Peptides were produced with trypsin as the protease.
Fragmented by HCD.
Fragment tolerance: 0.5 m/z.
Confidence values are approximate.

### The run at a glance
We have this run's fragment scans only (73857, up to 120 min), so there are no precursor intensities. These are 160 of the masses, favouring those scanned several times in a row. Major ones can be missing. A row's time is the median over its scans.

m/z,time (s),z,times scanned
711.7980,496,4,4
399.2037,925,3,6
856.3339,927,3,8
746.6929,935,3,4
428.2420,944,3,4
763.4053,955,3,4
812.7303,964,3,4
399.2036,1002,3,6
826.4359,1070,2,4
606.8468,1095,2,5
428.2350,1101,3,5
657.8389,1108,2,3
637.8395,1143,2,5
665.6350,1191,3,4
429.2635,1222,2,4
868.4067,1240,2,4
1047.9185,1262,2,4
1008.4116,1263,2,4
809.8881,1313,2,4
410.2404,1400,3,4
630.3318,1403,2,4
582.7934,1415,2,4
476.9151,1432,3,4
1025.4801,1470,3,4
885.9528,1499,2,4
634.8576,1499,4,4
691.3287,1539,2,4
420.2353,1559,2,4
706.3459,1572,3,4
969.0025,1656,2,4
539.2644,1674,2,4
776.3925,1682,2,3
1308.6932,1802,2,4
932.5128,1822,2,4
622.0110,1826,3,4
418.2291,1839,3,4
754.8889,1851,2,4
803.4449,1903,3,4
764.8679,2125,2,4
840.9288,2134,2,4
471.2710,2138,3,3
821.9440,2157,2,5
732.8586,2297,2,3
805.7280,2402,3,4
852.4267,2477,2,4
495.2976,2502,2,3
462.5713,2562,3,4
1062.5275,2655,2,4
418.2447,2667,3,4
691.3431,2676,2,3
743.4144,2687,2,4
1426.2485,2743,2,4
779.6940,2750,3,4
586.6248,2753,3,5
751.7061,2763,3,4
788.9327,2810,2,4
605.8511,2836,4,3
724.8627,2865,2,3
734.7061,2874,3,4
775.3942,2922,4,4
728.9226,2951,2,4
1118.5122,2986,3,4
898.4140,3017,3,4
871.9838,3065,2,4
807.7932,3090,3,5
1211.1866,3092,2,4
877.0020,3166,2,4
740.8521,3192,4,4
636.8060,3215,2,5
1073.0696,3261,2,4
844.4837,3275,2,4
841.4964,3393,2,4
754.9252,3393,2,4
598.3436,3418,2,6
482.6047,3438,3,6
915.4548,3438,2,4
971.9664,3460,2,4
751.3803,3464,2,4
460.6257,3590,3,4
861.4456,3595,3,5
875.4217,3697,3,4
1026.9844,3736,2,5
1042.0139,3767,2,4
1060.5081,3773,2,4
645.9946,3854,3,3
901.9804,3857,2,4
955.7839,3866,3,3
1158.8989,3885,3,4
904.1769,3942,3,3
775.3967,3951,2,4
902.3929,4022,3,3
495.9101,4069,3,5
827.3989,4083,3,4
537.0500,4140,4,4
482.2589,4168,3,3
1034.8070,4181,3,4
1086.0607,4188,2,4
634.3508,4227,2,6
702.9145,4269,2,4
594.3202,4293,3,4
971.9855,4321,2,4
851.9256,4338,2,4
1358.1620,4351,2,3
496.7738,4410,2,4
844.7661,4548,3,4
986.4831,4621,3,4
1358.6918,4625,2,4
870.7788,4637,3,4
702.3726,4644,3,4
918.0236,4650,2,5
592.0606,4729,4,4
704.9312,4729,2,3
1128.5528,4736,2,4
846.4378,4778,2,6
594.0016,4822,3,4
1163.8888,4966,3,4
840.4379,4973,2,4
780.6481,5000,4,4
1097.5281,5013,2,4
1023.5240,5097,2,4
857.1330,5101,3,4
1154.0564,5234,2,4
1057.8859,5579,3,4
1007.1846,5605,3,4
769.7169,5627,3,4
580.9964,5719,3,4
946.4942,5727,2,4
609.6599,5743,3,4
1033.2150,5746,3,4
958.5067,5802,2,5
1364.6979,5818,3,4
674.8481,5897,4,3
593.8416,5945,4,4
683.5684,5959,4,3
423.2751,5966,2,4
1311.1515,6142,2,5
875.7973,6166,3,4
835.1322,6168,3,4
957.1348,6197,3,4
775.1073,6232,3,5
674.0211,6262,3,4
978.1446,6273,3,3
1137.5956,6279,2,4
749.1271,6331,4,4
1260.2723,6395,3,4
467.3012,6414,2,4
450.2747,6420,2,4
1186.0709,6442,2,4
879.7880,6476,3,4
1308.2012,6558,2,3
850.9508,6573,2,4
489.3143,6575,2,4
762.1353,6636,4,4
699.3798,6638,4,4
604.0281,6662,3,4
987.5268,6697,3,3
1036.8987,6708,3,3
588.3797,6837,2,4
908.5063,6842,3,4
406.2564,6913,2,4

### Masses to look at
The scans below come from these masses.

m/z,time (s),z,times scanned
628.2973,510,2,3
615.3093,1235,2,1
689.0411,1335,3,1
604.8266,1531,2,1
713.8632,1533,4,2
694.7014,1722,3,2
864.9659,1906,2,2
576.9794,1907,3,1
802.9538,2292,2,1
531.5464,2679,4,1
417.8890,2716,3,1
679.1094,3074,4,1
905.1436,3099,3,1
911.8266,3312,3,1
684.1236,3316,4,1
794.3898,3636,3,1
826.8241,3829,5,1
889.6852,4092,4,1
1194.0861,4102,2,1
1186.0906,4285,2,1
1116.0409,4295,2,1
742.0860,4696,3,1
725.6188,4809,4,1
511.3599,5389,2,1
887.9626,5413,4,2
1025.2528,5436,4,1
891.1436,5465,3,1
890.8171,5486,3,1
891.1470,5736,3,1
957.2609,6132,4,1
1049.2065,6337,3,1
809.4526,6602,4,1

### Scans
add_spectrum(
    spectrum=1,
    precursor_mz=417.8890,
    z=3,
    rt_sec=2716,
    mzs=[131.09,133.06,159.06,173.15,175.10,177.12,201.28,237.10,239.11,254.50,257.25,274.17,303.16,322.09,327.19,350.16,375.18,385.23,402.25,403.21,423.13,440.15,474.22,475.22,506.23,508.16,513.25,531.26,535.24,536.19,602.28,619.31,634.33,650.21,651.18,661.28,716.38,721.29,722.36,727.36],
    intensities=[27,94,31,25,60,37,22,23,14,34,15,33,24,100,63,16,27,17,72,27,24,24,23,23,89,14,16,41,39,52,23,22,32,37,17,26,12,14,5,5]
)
Sequence: (+43.01)-MFTINAEVRK [90%]
Fragment ions:
b(1): 175.10
y(2): 303.16
b(2): 322.09
y(3)-NH3: 385.23
y(3): 402.25
y(3) isotope: 403.21
b(3): 423.13
y(4)-H2O: 513.25
y(4): 531.26
b(4): 536.19
y(5): 602.28
b(5): 650.21
b(5) isotope: 651.18
y(6): 716.38
b(6): 721.29
b(6) isotope: 722.36

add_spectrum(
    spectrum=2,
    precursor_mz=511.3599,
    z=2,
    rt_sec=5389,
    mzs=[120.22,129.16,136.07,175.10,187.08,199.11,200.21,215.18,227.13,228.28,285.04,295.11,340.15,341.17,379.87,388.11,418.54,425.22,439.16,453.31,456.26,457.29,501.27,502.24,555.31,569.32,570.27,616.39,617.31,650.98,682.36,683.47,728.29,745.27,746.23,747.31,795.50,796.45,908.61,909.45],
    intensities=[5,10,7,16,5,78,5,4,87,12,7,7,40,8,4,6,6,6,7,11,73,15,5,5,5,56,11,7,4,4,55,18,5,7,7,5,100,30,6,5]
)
Sequence: LLLLLPALR [99%]
Fragment ions:
y(1): 175.10
a(2): 199.11
b(2): 227.13
b(3): 340.15
y(4)-NH3: 439.16
b(4): 453.31
y(4): 456.26
y(4) isotope: 457.29
y(5): 569.32
y(5) isotope: 570.27
y(6): 682.36
y(6) isotope: 683.47
y(7): 795.50
y(7) isotope: 796.45
y(8): 908.61

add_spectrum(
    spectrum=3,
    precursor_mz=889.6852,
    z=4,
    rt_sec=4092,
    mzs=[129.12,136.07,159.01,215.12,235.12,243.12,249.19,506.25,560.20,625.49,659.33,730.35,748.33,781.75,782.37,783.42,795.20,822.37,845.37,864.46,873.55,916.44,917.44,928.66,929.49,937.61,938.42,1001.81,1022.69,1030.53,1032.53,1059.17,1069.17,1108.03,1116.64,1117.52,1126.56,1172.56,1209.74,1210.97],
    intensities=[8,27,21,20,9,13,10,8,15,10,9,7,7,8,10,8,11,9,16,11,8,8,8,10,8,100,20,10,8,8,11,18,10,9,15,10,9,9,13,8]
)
Sequence: EILYNDIYNWDNEPSTNTLEVHIHNLRDK [90%]
Fragment ions:
y(1)-H2O: 129.12
imm. Y: 136.07
imm. W: 159.01
a(2): 215.12
b(2): 243.12
y(16)+++: 625.49
b(6)-H2O: 730.35
b(6): 748.33
y(6): 782.37
y(13)++: 795.20
y(14)++: 845.37
y(16)-H2O++: 928.66
y(16)++: 937.61
y(17)++: 1001.81
y(8): 1032.53
y(18)++: 1059.17
y(19)++: 1116.64
y(20)++: 1209.74

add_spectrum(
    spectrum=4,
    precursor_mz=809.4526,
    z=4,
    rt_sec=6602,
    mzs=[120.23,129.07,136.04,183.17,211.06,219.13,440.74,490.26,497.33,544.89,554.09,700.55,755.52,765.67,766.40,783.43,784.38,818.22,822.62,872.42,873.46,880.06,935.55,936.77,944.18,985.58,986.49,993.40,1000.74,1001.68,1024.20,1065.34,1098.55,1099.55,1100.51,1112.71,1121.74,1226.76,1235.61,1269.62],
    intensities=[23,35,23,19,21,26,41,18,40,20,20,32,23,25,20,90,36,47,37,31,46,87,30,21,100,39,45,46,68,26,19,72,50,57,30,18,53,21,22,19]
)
Sequence: TLRDPSLPLLELQDIMTSVSGRIPLNVEK [90%]
Fragment ions:
y(1)-H2O: 129.07
b(8)++: 440.74
b(9)++: 497.33
b(10)-H2O++: 544.89
b(10)++: 554.09
y(13)++: 700.55
y(14)++: 765.67
b(7): 783.43
b(7) isotope: 784.38
y(22)+++: 818.22
y(15)++: 822.62
y(16)++: 880.06
y(17)++: 944.18
b(9): 993.40
y(18)++: 1000.74
y(19)++: 1065.34
y(10) or y(20)-H2O++: 1112.71
y(20)++: 1121.74
y(22)++: 1226.76
b(11): 1235.61

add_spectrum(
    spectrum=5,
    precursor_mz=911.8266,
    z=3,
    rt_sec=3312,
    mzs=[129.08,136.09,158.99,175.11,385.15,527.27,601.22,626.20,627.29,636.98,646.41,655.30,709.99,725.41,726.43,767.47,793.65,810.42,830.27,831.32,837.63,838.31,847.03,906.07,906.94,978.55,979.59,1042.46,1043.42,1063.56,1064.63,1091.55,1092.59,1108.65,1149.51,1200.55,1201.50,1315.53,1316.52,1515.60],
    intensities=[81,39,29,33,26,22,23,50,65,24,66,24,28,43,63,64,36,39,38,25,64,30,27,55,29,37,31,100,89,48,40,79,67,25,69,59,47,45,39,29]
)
Sequence: ITGTARPLPAIKAQDGTPDWNLIER [90%]
Fragment ions:
imm. W: 158.99
y(1): 175.11
b(12)-H2O++ or y(10)++: 601.22
y(5)-NH3: 627.29
b(13)-H2O++: 636.98
b(14)++: 709.99
b(15)++: 767.47
b(8): 810.42
y(6): 830.27
y(6) isotope: 831.32
b(17)-H2O++: 837.63
parent-H2O+++: 906.07
b(10): 978.55
y(8): 1042.46
b(11): 1091.55
b(11) isotope: 1092.59
y(10): 1200.55
y(10) isotope: 1201.50
y(11): 1315.53
y(11) isotope: 1316.52

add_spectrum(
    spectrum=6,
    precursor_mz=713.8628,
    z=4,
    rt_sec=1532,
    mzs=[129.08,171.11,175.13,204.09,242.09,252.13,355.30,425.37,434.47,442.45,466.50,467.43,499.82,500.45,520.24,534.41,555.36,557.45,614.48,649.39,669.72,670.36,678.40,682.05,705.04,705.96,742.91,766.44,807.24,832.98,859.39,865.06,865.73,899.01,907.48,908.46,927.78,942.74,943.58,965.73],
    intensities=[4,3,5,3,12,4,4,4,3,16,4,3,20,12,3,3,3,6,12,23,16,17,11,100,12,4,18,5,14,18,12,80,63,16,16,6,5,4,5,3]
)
Sequence: ASTPAQRQQASLEEQNN(+0.98)DALSPAIRR [90%]; ASTPAQRQQASLEEQN(+0.98)NDALSPAIRR [5%]
Fragment ions (best match):
y(1): 175.13
b(3)-H2O: 242.09
y(8)++: 442.45
y(9)++: 499.82
b(10)++: 520.24
y(10)++: 557.45
y(11)++: 614.48
y(12)++: 678.40
y(13)++: 742.91
y(14)++: 807.24
y(22)+++: 832.98
y(23)+++: 865.06
y(16)++: 907.48

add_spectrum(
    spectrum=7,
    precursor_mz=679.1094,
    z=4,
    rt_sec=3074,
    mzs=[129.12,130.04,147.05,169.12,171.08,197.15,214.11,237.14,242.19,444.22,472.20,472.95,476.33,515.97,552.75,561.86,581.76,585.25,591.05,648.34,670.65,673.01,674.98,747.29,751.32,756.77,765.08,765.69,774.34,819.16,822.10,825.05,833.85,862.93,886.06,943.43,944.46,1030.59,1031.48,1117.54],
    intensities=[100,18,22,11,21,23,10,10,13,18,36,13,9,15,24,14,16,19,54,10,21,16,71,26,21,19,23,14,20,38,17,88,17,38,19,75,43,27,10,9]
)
Sequence: KISN(+0.98)GEGVERVFQTHSPVVDSISVK [80%]; KISNGEGVERVFQ(+0.98)THSPVVDSISVK [5%]
Fragment ions (best match):
y(1)-H2O: 129.12
y(1): 147.05
a(2): 214.11
b(2): 242.19
b(4): 444.22
y(9)++: 472.20
y(10)++: 515.97
b(16)+++: 591.05
y(6): 648.34
parent-H2O++++: 674.98
y(7): 747.29
b(21)+++: 756.77
b(14)-H2O++: 765.08
b(14)++: 774.34
y(15)++: 822.10
y(23)+++: 825.05
b(15)-NH3++ or b(15)-H2O++: 833.85
y(24)+++: 862.93
b(16)++: 886.06
y(9): 943.43
y(9) isotope: 944.46
y(10): 1030.59
y(10) isotope: 1031.48

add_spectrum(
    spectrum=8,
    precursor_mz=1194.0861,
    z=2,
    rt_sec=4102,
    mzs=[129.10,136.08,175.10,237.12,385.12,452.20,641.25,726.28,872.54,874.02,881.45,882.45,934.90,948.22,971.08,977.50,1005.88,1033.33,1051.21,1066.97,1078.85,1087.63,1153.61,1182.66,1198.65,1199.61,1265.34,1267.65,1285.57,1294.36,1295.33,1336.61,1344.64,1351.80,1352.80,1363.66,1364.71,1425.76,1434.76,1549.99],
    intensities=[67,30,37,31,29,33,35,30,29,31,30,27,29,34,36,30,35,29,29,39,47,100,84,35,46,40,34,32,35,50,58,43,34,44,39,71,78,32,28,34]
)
Sequence: M(+15.99)DASGYPQSAPLPANNVLQIER [60%]
Fragment ions:
imm. Y: 136.08
y(1): 175.10
b(6): 641.25
y(16)++: 874.02
y(10): 1153.61
y(12): 1363.66
y(13): 1434.76

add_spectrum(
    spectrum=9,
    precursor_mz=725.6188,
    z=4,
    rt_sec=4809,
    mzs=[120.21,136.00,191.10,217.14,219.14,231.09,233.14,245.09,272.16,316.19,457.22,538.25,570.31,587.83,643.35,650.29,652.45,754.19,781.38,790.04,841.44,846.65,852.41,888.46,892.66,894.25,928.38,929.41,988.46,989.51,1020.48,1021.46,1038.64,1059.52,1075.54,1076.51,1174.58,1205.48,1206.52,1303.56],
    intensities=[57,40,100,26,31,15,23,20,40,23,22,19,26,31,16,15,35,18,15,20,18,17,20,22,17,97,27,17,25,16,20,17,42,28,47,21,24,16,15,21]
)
Sequence: AFGTGIRN(+0.98)GLAFNQFEVFNDELGKPR selected as M+1 [90%]
Fragment ions:
imm. F: 120.21
a(2): 191.10
b(2): 219.14
y(2): 272.16
y(4): 457.22
y(9)++: 538.25
y(5): 570.31
y(10)++: 587.83
y(11)++ or b(13)-NH3++: 652.45
y(13)-NH3++ or y(13)-H2O++: 781.38
y(13)++: 790.04
y(22)+++: 841.44
y(24)+++: 894.25
y(8): 928.38
y(8) isotope: 929.41
b(10): 988.46
b(10) isotope: 989.51
b(11): 1059.52
y(9): 1075.54
y(9) isotope: 1076.51
y(10): 1174.58
y(11): 1303.56

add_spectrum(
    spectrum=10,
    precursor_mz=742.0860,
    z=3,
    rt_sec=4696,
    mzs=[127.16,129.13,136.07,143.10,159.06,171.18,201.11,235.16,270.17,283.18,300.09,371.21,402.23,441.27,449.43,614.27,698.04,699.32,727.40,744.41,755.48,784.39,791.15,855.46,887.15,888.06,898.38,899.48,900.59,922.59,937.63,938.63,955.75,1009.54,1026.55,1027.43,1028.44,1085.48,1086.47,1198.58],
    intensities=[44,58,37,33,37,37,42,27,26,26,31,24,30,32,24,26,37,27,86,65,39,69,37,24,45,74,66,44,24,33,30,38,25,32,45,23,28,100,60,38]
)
Sequence: unidentified

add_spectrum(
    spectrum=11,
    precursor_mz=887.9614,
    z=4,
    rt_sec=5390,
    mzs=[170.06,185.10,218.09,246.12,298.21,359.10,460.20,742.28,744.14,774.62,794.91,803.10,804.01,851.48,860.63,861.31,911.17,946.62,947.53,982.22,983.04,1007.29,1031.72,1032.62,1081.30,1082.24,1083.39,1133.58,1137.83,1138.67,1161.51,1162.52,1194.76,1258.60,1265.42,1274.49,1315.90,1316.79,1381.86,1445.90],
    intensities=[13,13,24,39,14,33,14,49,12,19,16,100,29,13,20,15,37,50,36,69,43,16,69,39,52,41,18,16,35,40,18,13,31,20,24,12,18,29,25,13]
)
Sequence: NMITGAAQMDGAILVVAATDGPMPQTREHILLGR selected as M+1 [90%]
Fragment ions:
a(2): 218.09
b(2): 246.12
b(3): 359.10
b(4): 460.20
b(15)++: 744.14
y(13)++: 774.62
y(14)++: 803.10
y(15)++: 860.63
y(16)++: 911.17
y(17)++: 946.62
y(18)++: 982.22
y(19)++: 1031.72
y(20)++: 1081.30
a(12): 1133.58
y(21)++: 1137.83
b(12): 1161.51
b(12) isotope: 1162.52
y(24)++: 1258.60
b(13): 1274.49
y(25)++: 1315.90

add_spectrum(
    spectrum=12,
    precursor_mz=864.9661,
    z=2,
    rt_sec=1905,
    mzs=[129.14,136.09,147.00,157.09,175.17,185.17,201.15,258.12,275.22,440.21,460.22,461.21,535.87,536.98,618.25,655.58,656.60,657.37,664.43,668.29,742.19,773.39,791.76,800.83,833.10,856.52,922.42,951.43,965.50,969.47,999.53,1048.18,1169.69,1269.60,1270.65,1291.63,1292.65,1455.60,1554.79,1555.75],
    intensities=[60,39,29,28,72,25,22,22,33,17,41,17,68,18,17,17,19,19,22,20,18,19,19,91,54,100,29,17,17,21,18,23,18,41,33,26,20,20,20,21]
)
Sequence: ISGQGTDRIVIEGVER [90%]
Fragment ions:
y(1)-H2O: 157.09
y(1): 175.17
b(2): 201.15
b(3): 258.12
y(4): 460.22
y(4) isotope: 461.21
y(9)++: 535.87
a(10): 999.53
b(12): 1269.60
b(12) isotope: 1270.65
b(15): 1554.79
b(15) isotope: 1555.75

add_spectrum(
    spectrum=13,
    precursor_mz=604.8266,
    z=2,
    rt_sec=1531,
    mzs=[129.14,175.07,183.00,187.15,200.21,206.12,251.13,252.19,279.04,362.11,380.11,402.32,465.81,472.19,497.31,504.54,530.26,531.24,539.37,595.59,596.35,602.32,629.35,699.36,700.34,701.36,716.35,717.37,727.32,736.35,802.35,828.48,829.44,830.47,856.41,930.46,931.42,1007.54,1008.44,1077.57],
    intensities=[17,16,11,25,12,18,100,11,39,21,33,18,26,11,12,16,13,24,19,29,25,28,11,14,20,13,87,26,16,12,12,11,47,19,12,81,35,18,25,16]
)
Compared with scan 1, the neutral mass is about 43.01 Da lighter. The peaks in common include that scan's y(3), y(4), y(5) and y(6). Shifted by that mass: that scan's b(2) to 279.04, b(3) to 380.11.
Sequence: MFTINAEVRK [99%]
Fragment ions:
y(1)-H2O: 129.14
a(2): 251.13
b(2): 279.04
b(3)-H2O: 362.11
b(3): 380.11
y(3): 402.32
y(8)++: 465.81
y(9)-H2O++: 530.26
y(4): 531.24
y(9)++: 539.37
parent-H2O++: 595.59
y(5): 602.32
y(6)-NH3: 699.36
y(6): 716.35
y(6) isotope: 717.37
y(7): 829.44
y(7) isotope: 830.47
y(8): 930.46
y(8) isotope: 931.42
y(9): 1077.57

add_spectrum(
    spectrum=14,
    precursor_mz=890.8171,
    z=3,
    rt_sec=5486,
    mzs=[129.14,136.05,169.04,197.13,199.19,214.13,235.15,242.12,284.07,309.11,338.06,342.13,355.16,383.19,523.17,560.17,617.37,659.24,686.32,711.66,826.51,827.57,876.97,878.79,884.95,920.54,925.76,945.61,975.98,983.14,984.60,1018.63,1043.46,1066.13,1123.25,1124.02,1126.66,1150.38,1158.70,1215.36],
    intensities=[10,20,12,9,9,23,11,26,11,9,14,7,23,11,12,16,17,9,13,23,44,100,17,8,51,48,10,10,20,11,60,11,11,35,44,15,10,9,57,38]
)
Sequence: QLLANYQSVPNNLISAIVDANRTR [65%]; QLLANYQSVPNNIISAIVDANRTR [20%]
Fragment ions (best match):
imm. Y: 136.05
a(2): 214.13
b(2): 242.12
y(5)++: 309.11
b(3)-NH3: 338.06
b(3): 355.16
b(5)-NH3: 523.17
y(5): 617.37
b(6)-NH3: 686.32
y(15)++: 827.57
y(16)++: 876.97
parent-H2O+++: 884.95
y(17)++ or b(17)++: 920.54
y(18)++: 984.60
b(19)-H2O++: 1018.63
y(19)++: 1066.13
y(20)++: 1123.25
y(21)++: 1158.70
y(22)++: 1215.36

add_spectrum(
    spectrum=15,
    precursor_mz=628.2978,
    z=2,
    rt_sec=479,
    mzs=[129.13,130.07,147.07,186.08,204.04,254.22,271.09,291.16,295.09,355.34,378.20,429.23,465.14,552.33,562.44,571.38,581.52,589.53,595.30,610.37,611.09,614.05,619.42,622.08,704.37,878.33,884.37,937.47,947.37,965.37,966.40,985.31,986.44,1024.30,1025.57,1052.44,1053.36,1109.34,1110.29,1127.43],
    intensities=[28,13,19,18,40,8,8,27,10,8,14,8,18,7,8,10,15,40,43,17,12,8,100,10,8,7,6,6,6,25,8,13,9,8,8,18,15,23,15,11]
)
Sequence: NRTGSTSSSSSGK [99%]
Fragment ions:
y(1)-H2O: 129.13
y(1): 147.07
y(2)-H2O: 186.08
y(2): 204.04
b(2)-NH3: 254.22
b(2): 271.09
y(3): 291.16
y(4): 378.20
b(4): 429.23
y(5): 465.14
y(6): 552.33
y(12)-H2O++: 562.44
y(12)++: 571.38
parent-H2O++: 619.42
b(7): 704.37
b(9): 878.33
y(10): 884.37
a(10): 937.47
b(10)-H2O: 947.37
b(10): 965.37
b(10) isotope: 966.40
y(11): 985.31
y(11) isotope: 986.44
b(11): 1052.44
b(11) isotope: 1053.36
b(12): 1109.34
b(12) isotope: 1110.29

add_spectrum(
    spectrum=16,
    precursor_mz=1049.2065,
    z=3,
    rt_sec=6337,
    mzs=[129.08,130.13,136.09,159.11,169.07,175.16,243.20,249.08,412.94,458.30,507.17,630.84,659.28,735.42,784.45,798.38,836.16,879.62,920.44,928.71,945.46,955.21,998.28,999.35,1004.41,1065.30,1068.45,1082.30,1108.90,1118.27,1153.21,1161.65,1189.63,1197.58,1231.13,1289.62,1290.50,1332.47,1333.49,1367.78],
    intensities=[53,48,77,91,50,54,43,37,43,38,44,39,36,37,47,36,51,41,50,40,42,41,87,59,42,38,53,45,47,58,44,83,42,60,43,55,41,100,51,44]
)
Sequence: IYDQMLRPEWPALGSVQYTIQK(+43.01)FYR [40%]
Fragment ions:
imm. Y: 136.09
imm. W: 159.11
y(1): 175.16
y(3)++: 243.20
a(2): 249.08
y(5): 784.45
b(14)++: 836.16
b(15)++: 879.62
b(7): 920.44
y(7): 998.28
y(7) isotope: 999.35
y(17)++: 1065.30
y(8): 1161.65
y(9): 1289.62
y(9) isotope: 1290.50
b(10): 1332.47
b(10) isotope: 1333.49

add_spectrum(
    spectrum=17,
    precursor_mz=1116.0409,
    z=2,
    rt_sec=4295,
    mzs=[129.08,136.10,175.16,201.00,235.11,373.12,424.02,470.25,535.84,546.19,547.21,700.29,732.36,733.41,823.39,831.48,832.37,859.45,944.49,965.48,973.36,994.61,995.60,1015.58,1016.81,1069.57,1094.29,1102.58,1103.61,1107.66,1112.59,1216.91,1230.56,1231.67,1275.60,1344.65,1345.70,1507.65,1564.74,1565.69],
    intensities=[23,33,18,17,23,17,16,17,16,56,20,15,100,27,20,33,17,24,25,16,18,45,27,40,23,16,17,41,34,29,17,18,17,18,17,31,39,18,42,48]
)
Sequence: GDMSLYGYNQSALVSVGSQVR [99%]
Fragment ions:
imm. Y: 136.10
y(1): 175.16
b(4)-H2O: 373.12
y(5): 546.19
y(5) isotope: 547.21
y(7): 732.36
y(7) isotope: 733.41
y(8): 831.48
y(8) isotope: 832.37
a(8): 859.45
y(9): 944.49
a(9): 973.36
y(10): 1015.58
y(11): 1102.58
y(11) isotope: 1103.61
y(12): 1230.56
y(13): 1344.65
y(14): 1507.65
y(15): 1564.74
y(15) isotope: 1565.69

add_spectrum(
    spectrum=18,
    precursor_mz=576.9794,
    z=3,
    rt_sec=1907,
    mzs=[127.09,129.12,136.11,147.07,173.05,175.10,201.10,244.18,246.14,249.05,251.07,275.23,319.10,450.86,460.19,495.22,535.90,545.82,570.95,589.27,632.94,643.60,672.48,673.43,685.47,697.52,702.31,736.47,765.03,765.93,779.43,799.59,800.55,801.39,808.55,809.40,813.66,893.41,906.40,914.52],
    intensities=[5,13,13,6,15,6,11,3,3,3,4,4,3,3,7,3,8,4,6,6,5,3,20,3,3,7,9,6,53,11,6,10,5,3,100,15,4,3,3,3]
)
Same neutral mass as scan 12, at another charge and at about the same time. Shared peaks include scan 12's b(2), y(1), y(4) and y(9)++.
Sequence: ISGQGTDRIVIEGVER [99%]
Fragment ions:
a(2): 173.05
y(1): 175.10
b(2): 201.10
y(4): 460.19
y(9)++: 535.90
y(5): 589.27
y(12)++: 672.48
y(6): 702.31
y(13)++: 736.47
y(14)++: 765.03
y(15)-H2O++: 799.59
y(15)++: 808.55
y(8): 914.52

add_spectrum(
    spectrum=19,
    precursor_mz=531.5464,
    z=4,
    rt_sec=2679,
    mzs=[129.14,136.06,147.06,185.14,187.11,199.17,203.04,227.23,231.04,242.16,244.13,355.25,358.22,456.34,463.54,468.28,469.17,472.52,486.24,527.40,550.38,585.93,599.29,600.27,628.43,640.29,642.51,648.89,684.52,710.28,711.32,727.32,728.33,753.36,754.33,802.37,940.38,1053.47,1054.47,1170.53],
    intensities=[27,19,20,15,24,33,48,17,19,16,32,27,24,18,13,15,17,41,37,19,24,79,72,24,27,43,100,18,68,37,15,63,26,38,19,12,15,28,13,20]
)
Sequence: MVGKDPRSDIALIQIQNPK [99%]
Fragment ions:
y(1)-H2O: 129.14
y(1): 147.06
a(2): 203.04
b(2): 231.04
y(2): 244.13
y(3): 358.22
y(4)-H2O or y(8)-H2O++: 468.28
y(4)-NH3: 469.17
y(4): 486.24
parent-H2O++++: 527.40
b(10)++: 550.38
b(11)++: 585.93
y(5): 599.29
y(5) isotope: 600.27
b(12)++: 642.51
y(6): 727.32
y(6) isotope: 728.33
b(17)++: 940.38
b(11): 1170.53

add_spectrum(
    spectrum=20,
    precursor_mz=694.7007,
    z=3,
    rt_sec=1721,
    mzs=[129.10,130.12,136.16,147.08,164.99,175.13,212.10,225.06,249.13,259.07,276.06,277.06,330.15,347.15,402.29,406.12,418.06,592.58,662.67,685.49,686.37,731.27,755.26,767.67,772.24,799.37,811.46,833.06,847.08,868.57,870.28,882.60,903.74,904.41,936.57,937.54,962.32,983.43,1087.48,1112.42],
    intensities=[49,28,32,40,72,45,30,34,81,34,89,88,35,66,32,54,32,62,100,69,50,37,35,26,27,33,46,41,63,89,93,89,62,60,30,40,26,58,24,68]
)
Sequence: M(+15.99)QAASGQLQQSHLLK(+43.01)QVR [85%]
Fragment ions:
y(1): 175.13
b(2): 276.06
b(3): 347.15
y(3): 402.29
b(4): 418.06
b(14)++: 755.26
y(6): 799.37
y(14)++: 833.06
y(15)++: 868.57
y(16)++: 904.41
y(7): 936.57

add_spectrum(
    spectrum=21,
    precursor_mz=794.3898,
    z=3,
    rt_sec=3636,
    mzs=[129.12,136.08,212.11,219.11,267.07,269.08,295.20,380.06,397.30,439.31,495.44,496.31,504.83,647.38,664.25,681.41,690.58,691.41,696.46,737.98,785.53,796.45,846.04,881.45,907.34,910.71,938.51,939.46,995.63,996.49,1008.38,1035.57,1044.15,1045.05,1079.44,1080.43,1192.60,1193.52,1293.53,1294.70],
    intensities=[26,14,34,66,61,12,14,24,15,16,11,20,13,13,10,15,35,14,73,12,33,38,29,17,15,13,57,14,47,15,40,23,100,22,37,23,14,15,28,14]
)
Sequence: YMPNGGAVANITLATSESWRDK [99%]
Fragment ions:
y(1)-H2O: 129.12
imm. Y: 136.08
a(2): 267.07
b(2): 295.20
y(8)++: 504.83
y(11)++: 647.38
y(19)+++: 664.25
y(20)+++: 696.46
b(15)++: 737.98
y(14)++: 796.45
y(15)++ or b(17)++: 846.04
y(16)++: 881.45
y(7): 907.34
y(18)++: 938.51
y(19)++: 995.63
y(8): 1008.38
y(20)++: 1044.15
y(9): 1079.44
y(9) isotope: 1080.43
y(10): 1192.60
y(11): 1293.53
y(11) isotope: 1294.70

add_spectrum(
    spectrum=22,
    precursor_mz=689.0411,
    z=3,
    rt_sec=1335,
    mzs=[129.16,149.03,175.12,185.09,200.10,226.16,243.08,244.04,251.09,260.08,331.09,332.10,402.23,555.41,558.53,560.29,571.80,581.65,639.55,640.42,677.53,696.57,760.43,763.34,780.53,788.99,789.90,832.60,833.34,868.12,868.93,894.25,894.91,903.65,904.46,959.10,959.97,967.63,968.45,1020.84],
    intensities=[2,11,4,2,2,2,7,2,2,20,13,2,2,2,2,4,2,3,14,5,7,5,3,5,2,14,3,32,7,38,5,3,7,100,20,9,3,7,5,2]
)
Sequence: MQAASGQLQQSHLLK(+42.01)QVR [80%]
Fragment ions:
y(1): 175.12
b(2)-NH3: 243.08
b(2): 260.08
b(3): 331.09
y(17)-H2O+++ or y(10)++: 639.55
y(11)++: 696.57
y(12)++: 760.43
y(13)++: 788.99
y(14)++ or b(15)++: 832.60
y(15)++: 868.12
y(16)++: 903.65
y(17)++: 967.63

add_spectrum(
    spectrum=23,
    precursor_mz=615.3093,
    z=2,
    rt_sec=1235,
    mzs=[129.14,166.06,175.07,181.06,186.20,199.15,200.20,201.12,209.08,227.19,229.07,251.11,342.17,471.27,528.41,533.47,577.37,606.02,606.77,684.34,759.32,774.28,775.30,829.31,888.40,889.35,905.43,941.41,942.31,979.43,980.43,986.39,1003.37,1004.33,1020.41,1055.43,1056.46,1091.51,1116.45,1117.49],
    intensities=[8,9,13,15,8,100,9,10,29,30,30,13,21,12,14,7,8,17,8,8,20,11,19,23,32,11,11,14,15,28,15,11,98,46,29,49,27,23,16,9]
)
Sequence: LLDEGRAGENVG [99%]
Fragment ions:
y(2): 175.07
a(2): 199.15
b(2)-H2O: 209.08
b(2): 227.19
b(3): 342.17
b(4): 471.27
b(10)++ or b(5): 528.41
y(8): 759.32
y(9): 888.40
y(9) isotope: 889.35
b(9): 941.41
y(10)-NH3: 986.39
y(10): 1003.37
y(10) isotope: 1004.33
b(10): 1055.43
b(10) isotope: 1056.46
y(11): 1116.45
y(11) isotope: 1117.49

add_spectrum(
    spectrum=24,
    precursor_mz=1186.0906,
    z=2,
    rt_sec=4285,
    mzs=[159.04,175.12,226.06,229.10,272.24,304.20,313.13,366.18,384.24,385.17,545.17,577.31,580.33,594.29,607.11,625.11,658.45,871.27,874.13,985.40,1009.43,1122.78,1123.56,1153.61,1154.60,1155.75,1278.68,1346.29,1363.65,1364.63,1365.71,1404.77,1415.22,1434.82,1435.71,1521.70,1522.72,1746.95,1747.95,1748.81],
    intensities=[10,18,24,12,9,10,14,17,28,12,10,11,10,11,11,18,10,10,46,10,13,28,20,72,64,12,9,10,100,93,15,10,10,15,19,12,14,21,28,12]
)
Sequence: MDASGYPQSAPLPANNVLQIER [99%]
Fragment ions:
y(1): 175.12
b(2)-H2O: 229.10
y(2): 304.20
y(4): 545.17
b(6)-H2O: 607.11
b(6): 625.11
y(5): 658.45
y(16)++: 874.13
y(8): 985.40
y(10): 1153.61
y(10) isotope: 1154.60
y(12): 1363.65
y(12) isotope: 1364.63
y(13): 1434.82
y(14): 1521.70
y(16): 1746.95
y(16) isotope: 1747.95

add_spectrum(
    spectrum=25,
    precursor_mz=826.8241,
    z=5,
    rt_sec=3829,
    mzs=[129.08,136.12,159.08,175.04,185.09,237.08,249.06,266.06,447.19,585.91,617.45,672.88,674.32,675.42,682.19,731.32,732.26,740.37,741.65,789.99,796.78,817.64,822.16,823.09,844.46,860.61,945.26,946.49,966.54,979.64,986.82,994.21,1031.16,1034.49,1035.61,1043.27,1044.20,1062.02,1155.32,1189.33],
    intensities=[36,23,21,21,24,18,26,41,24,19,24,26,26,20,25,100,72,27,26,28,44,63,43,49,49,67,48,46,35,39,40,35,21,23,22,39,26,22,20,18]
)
Sequence: HQLALTGDEDRLQLEWHQALLRGEM(+15.99)PQTIGGGIGQSR selected as M+3 [80%]
Fragment ions:
imm. W: 159.08
y(1): 175.04
b(2)-NH3: 249.06
b(2): 266.06
y(4): 447.19
y(12)++: 585.91
y(6): 617.45
y(7): 674.32
y(8): 731.32
y(21)+++: 741.65
y(9): 844.46
b(15)++: 860.61
b(25)+++: 986.82
y(20)-NH3++ or y(20)-H2O++: 1034.49
y(20)++: 1043.27
y(31)+++: 1155.32

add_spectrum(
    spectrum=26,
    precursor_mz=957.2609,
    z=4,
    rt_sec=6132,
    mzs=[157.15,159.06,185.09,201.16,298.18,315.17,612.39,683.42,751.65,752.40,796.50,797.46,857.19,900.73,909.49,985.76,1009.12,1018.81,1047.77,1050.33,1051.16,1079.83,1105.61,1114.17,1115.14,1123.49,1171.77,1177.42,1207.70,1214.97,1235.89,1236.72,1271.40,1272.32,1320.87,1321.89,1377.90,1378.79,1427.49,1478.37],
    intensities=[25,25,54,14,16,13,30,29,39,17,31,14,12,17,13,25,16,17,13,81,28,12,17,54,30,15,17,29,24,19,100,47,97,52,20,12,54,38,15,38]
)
Sequence: IALSDADSVTVNVAGWQGEISREQFNELIAPLVKR [99%]
Fragment ions:
a(2) or y(1)-H2O: 157.15
imm. W: 159.06
b(2): 185.09
b(3): 298.18
y(5): 612.39
y(6): 683.42
y(7): 796.50
y(7) isotope: 797.46
y(14)++: 857.19
y(15)++: 900.73
y(8): 909.49
y(26)+++: 985.76
y(27)+++: 1018.81
y(28)+++: 1047.77
y(18)++: 1050.33
y(19)++: 1114.17
y(33)+++: 1214.97
y(21)++: 1235.89
y(22)++: 1271.40
y(23)++: 1320.87
y(24)++: 1377.90
y(25)++: 1427.49

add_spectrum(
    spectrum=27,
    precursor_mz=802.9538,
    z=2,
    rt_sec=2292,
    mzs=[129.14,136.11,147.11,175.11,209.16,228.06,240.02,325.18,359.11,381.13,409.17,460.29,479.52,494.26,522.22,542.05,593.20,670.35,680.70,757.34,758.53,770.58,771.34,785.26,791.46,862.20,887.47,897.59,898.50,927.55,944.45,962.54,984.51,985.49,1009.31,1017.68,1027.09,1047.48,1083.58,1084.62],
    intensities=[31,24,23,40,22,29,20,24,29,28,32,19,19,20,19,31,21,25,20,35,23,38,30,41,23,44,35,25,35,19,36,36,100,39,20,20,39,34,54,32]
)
Sequence: STGYLVGGISPLGQKK [99%]
Fragment ions:
imm. Y: 136.11
y(1): 147.11
b(3)-H2O: 228.06
a(4): 381.13
b(4): 409.17
y(4): 460.29
a(5): 494.26
b(5): 522.22
a(6): 593.20
y(6): 670.35
y(7): 757.34
y(9): 927.55
y(10): 984.51
y(10) isotope: 985.49
y(11): 1083.58
y(11) isotope: 1084.62

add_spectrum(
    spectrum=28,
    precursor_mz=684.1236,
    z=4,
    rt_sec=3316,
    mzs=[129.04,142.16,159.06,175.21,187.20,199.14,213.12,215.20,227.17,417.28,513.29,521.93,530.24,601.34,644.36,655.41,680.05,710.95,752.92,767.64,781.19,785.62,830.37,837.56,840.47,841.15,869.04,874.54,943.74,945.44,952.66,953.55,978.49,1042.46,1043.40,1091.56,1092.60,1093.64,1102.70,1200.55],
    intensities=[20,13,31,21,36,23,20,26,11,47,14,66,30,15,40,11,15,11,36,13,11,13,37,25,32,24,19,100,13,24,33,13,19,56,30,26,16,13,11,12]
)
The same neutral mass as scan 5, in a different charge state and at about the same time. The peaks in common include that scan's b(10), b(11), b(15)++, y(1), y(6), y(8) and y(10).
Sequence: ITGTARPLPAIKAQDGTPDWNLIER [99%]
Fragment ions:
imm. W: 159.06
y(1): 175.21
a(2) or b(4)++: 187.20
b(2): 215.20
y(3): 417.28
y(4)-NH3: 513.29
y(8)++: 521.93
y(4): 530.24
y(5): 644.36
b(15)++: 767.64
y(6): 830.37
b(17)-H2O++: 837.56
y(23)+++: 840.47
b(19)-H2O++: 943.74
y(7): 945.44
b(19)++: 952.66
b(10): 978.49
y(8): 1042.46
y(8) isotope: 1043.40
b(11): 1091.56
b(11) isotope: 1092.60
b(21)++: 1102.70
y(10): 1200.55

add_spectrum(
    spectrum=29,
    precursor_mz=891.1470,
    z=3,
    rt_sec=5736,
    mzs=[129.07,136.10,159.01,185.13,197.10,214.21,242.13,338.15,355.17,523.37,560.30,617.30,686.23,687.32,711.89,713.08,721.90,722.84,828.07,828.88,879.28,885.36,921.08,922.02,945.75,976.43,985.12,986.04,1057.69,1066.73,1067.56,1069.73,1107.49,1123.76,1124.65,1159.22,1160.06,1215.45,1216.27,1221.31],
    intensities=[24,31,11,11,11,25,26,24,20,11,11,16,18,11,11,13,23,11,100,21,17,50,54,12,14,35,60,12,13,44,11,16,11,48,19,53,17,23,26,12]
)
Sequence: QLLANYQSVPN(+0.98)NLISAIVDANRTR [70%]; QLLANYQSVPNN(+0.98)LISAIVDANRTR [5%]; QLLANYQSVPNNLISAIVDAN(+0.98)RTR [5%]
Fragment ions (best match):
imm. Y: 136.10
b(2): 242.13
b(3)-NH3: 338.15
b(3): 355.17
b(5)-NH3: 523.37
y(5): 617.30
b(6)-NH3: 686.23
y(13)-H2O++: 713.08
y(13)++: 721.90
y(15)++: 828.07
parent-H2O+++: 885.36
y(17)++ or b(17)++: 921.08
y(18)++: 985.12
y(19)-H2O++: 1057.69
y(19)++: 1066.73
y(20)++: 1123.76
y(21)++: 1159.22
y(11) or y(22)++: 1215.45

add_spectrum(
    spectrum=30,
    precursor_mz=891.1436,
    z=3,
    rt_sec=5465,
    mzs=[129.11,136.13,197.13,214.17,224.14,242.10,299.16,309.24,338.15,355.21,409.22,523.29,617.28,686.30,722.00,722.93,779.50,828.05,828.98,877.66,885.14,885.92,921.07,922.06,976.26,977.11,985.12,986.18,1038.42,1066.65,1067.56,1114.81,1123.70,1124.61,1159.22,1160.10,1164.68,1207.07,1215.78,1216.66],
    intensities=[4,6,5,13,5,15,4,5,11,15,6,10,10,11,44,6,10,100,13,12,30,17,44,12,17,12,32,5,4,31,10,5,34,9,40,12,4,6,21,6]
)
Sequence: QLLANYQSVPN(+0.98)NLISAIVDANRTR [80%]; QLLANYQSVPNN(+0.98)LISAIVDANRTR [5%]
Fragment ions (best match):
imm. Y: 136.13
a(2): 214.17
b(2)-H2O: 224.14
b(2): 242.10
y(5)++: 309.24
b(3)-NH3: 338.15
b(3): 355.21
b(4)-NH3: 409.22
b(5)-NH3: 523.29
y(5): 617.28
b(6)-NH3: 686.30
y(13)++: 722.00
y(14)++: 779.50
y(15)++: 828.05
y(16)++: 877.66
parent-H2O+++: 885.14
y(17)++ or b(17)++: 921.07
y(18)-H2O++: 976.26
y(18)++: 985.12
y(19)++: 1066.65
y(20)++: 1123.70
y(21)++: 1159.22
y(11) or y(22)++: 1215.78

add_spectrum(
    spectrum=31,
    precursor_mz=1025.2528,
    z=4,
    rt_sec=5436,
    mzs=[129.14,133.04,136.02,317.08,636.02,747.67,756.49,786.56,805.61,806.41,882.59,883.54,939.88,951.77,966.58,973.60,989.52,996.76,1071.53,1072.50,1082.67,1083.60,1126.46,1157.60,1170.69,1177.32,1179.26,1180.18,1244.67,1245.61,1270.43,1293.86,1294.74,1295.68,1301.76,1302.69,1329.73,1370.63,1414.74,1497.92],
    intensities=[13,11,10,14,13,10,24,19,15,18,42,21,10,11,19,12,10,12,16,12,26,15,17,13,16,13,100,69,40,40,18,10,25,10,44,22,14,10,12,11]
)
Sequence: TGDVDGKPAAGGMLLQVMPAQN(+0.98)AQQDDFDHLATLTETIK [35%]; TGDVDGKPAAGGMLLQVMPAQ(+0.98)NAQQDDFDHLATLTETIK [10%]; TGDVDGKPAAGGMLLQVMPAQNAQQ(+0.98)DDFDHLATLTETIK [5%]; TGDVDGKPAAGGMLLQVMPAQNAQ(+0.98)QDDFDHLATLTETIK [5%]
Fragment ions (best match):
b(14)++: 636.02
b(16)++: 756.49
y(21)+++: 786.56
b(17)++ or y(7): 805.61
y(17)++: 973.60
y(9): 989.52
y(10): 1126.46
b(13): 1157.60
y(21)++: 1179.26
y(22)++: 1244.67
b(14): 1270.43
y(23)++: 1293.86
y(12)-H2O: 1370.63
y(25)++: 1414.74

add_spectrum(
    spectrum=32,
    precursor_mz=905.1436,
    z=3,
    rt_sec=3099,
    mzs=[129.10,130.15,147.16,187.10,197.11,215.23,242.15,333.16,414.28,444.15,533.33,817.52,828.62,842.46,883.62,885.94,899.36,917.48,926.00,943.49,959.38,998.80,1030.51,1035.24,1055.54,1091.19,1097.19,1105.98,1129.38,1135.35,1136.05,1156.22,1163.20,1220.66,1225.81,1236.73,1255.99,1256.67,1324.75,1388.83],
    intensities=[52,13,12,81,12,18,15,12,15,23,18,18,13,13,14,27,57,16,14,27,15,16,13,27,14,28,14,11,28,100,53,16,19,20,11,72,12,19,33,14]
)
Sequence: KISN(+0.98)GEGVERVFQTHSPVVDSISVK [85%]
Fragment ions:
y(1)-H2O: 129.10
y(1): 147.16
b(2): 242.15
y(3): 333.16
b(4): 444.15
y(5): 533.33
b(15)++: 842.46
b(16)++: 885.94
parent-H2O+++: 899.36
y(9): 943.49
y(10): 1030.51
b(20)++: 1091.19
y(21)++: 1135.35
b(23)-H2O++: 1225.81
y(23)++: 1236.73

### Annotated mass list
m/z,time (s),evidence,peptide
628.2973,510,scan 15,NRTGSTSSSSSGK
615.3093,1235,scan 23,LLDEGRAGENVG
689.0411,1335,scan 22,MQAASGQLQQSHLLK(+42.01)QVR (uncertain)
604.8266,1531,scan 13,MFTINAEVRK
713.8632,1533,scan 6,ASTPAQRQQASLEEQNN(+0.98)DALSPAIRR (site uncertain)
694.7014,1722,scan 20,M(+15.99)QAASGQLQQSHLLK(+43.01)QVR
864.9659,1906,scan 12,ISGQGTDRIVIEGVER
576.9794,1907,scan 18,ISGQGTDRIVIEGVER
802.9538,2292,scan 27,STGYLVGGISPLGQKK
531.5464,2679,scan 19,MVGKDPRSDIALIQIQNPK
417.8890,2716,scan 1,(+43.01)-MFTINAEVRK
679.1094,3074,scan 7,KISN(+0.98)GEGVERVFQTHSPVVDSISVK (site uncertain)
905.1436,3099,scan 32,KISN(+0.98)GEGVERVFQTHSPVVDSISVK
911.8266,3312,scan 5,ITGTARPLPAIKAQDGTPDWNLIER
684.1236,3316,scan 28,ITGTARPLPAIKAQDGTPDWNLIER
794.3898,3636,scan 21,YMPNGGAVANITLATSESWRDK
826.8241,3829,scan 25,HQLALTGDEDRLQLEWHQALLRGEM(+15.99)PQTIGGGIGQSR selected as M+3 (uncertain)
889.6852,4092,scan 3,EILYNDIYNWDNEPSTNTLEVHIHNLRDK
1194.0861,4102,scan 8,M(+15.99)DASGYPQSAPLPANNVLQIER (uncertain)
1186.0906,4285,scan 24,MDASGYPQSAPLPANNVLQIER
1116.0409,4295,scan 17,GDMSLYGYNQSALVSVGSQVR
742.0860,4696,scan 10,no label
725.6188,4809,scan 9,AFGTGIRN(+0.98)GLAFNQFEVFNDELGKPR selected as M+1
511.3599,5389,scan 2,LLLLLPALR
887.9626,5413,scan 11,NMITGAAQMDGAILVVAATDGPMPQTREHILLGR selected as M+1
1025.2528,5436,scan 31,TGDVDGKPAAGGMLLQVMPAQN(+0.98)AQQDDFDHLATLTETIK (only a guess)
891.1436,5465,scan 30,QLLANYQSVPN(+0.98)NLISAIVDANRTR (site uncertain)
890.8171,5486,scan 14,QLLANYQSVPNNLISAIVDANRTR (I or L uncertain)
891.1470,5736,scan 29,QLLANYQSVPN(+0.98)NLISAIVDANRTR (site uncertain)
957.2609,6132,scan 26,IALSDADSVTVNVAGWQGEISREQFNELIAPLVKR
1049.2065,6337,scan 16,IYDQMLRPEWPALGSVQYTIQK(+43.01)FYR (only a guess)
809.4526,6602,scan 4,TLRDPSLPLLELQDIMTSVSGRIPLNVEK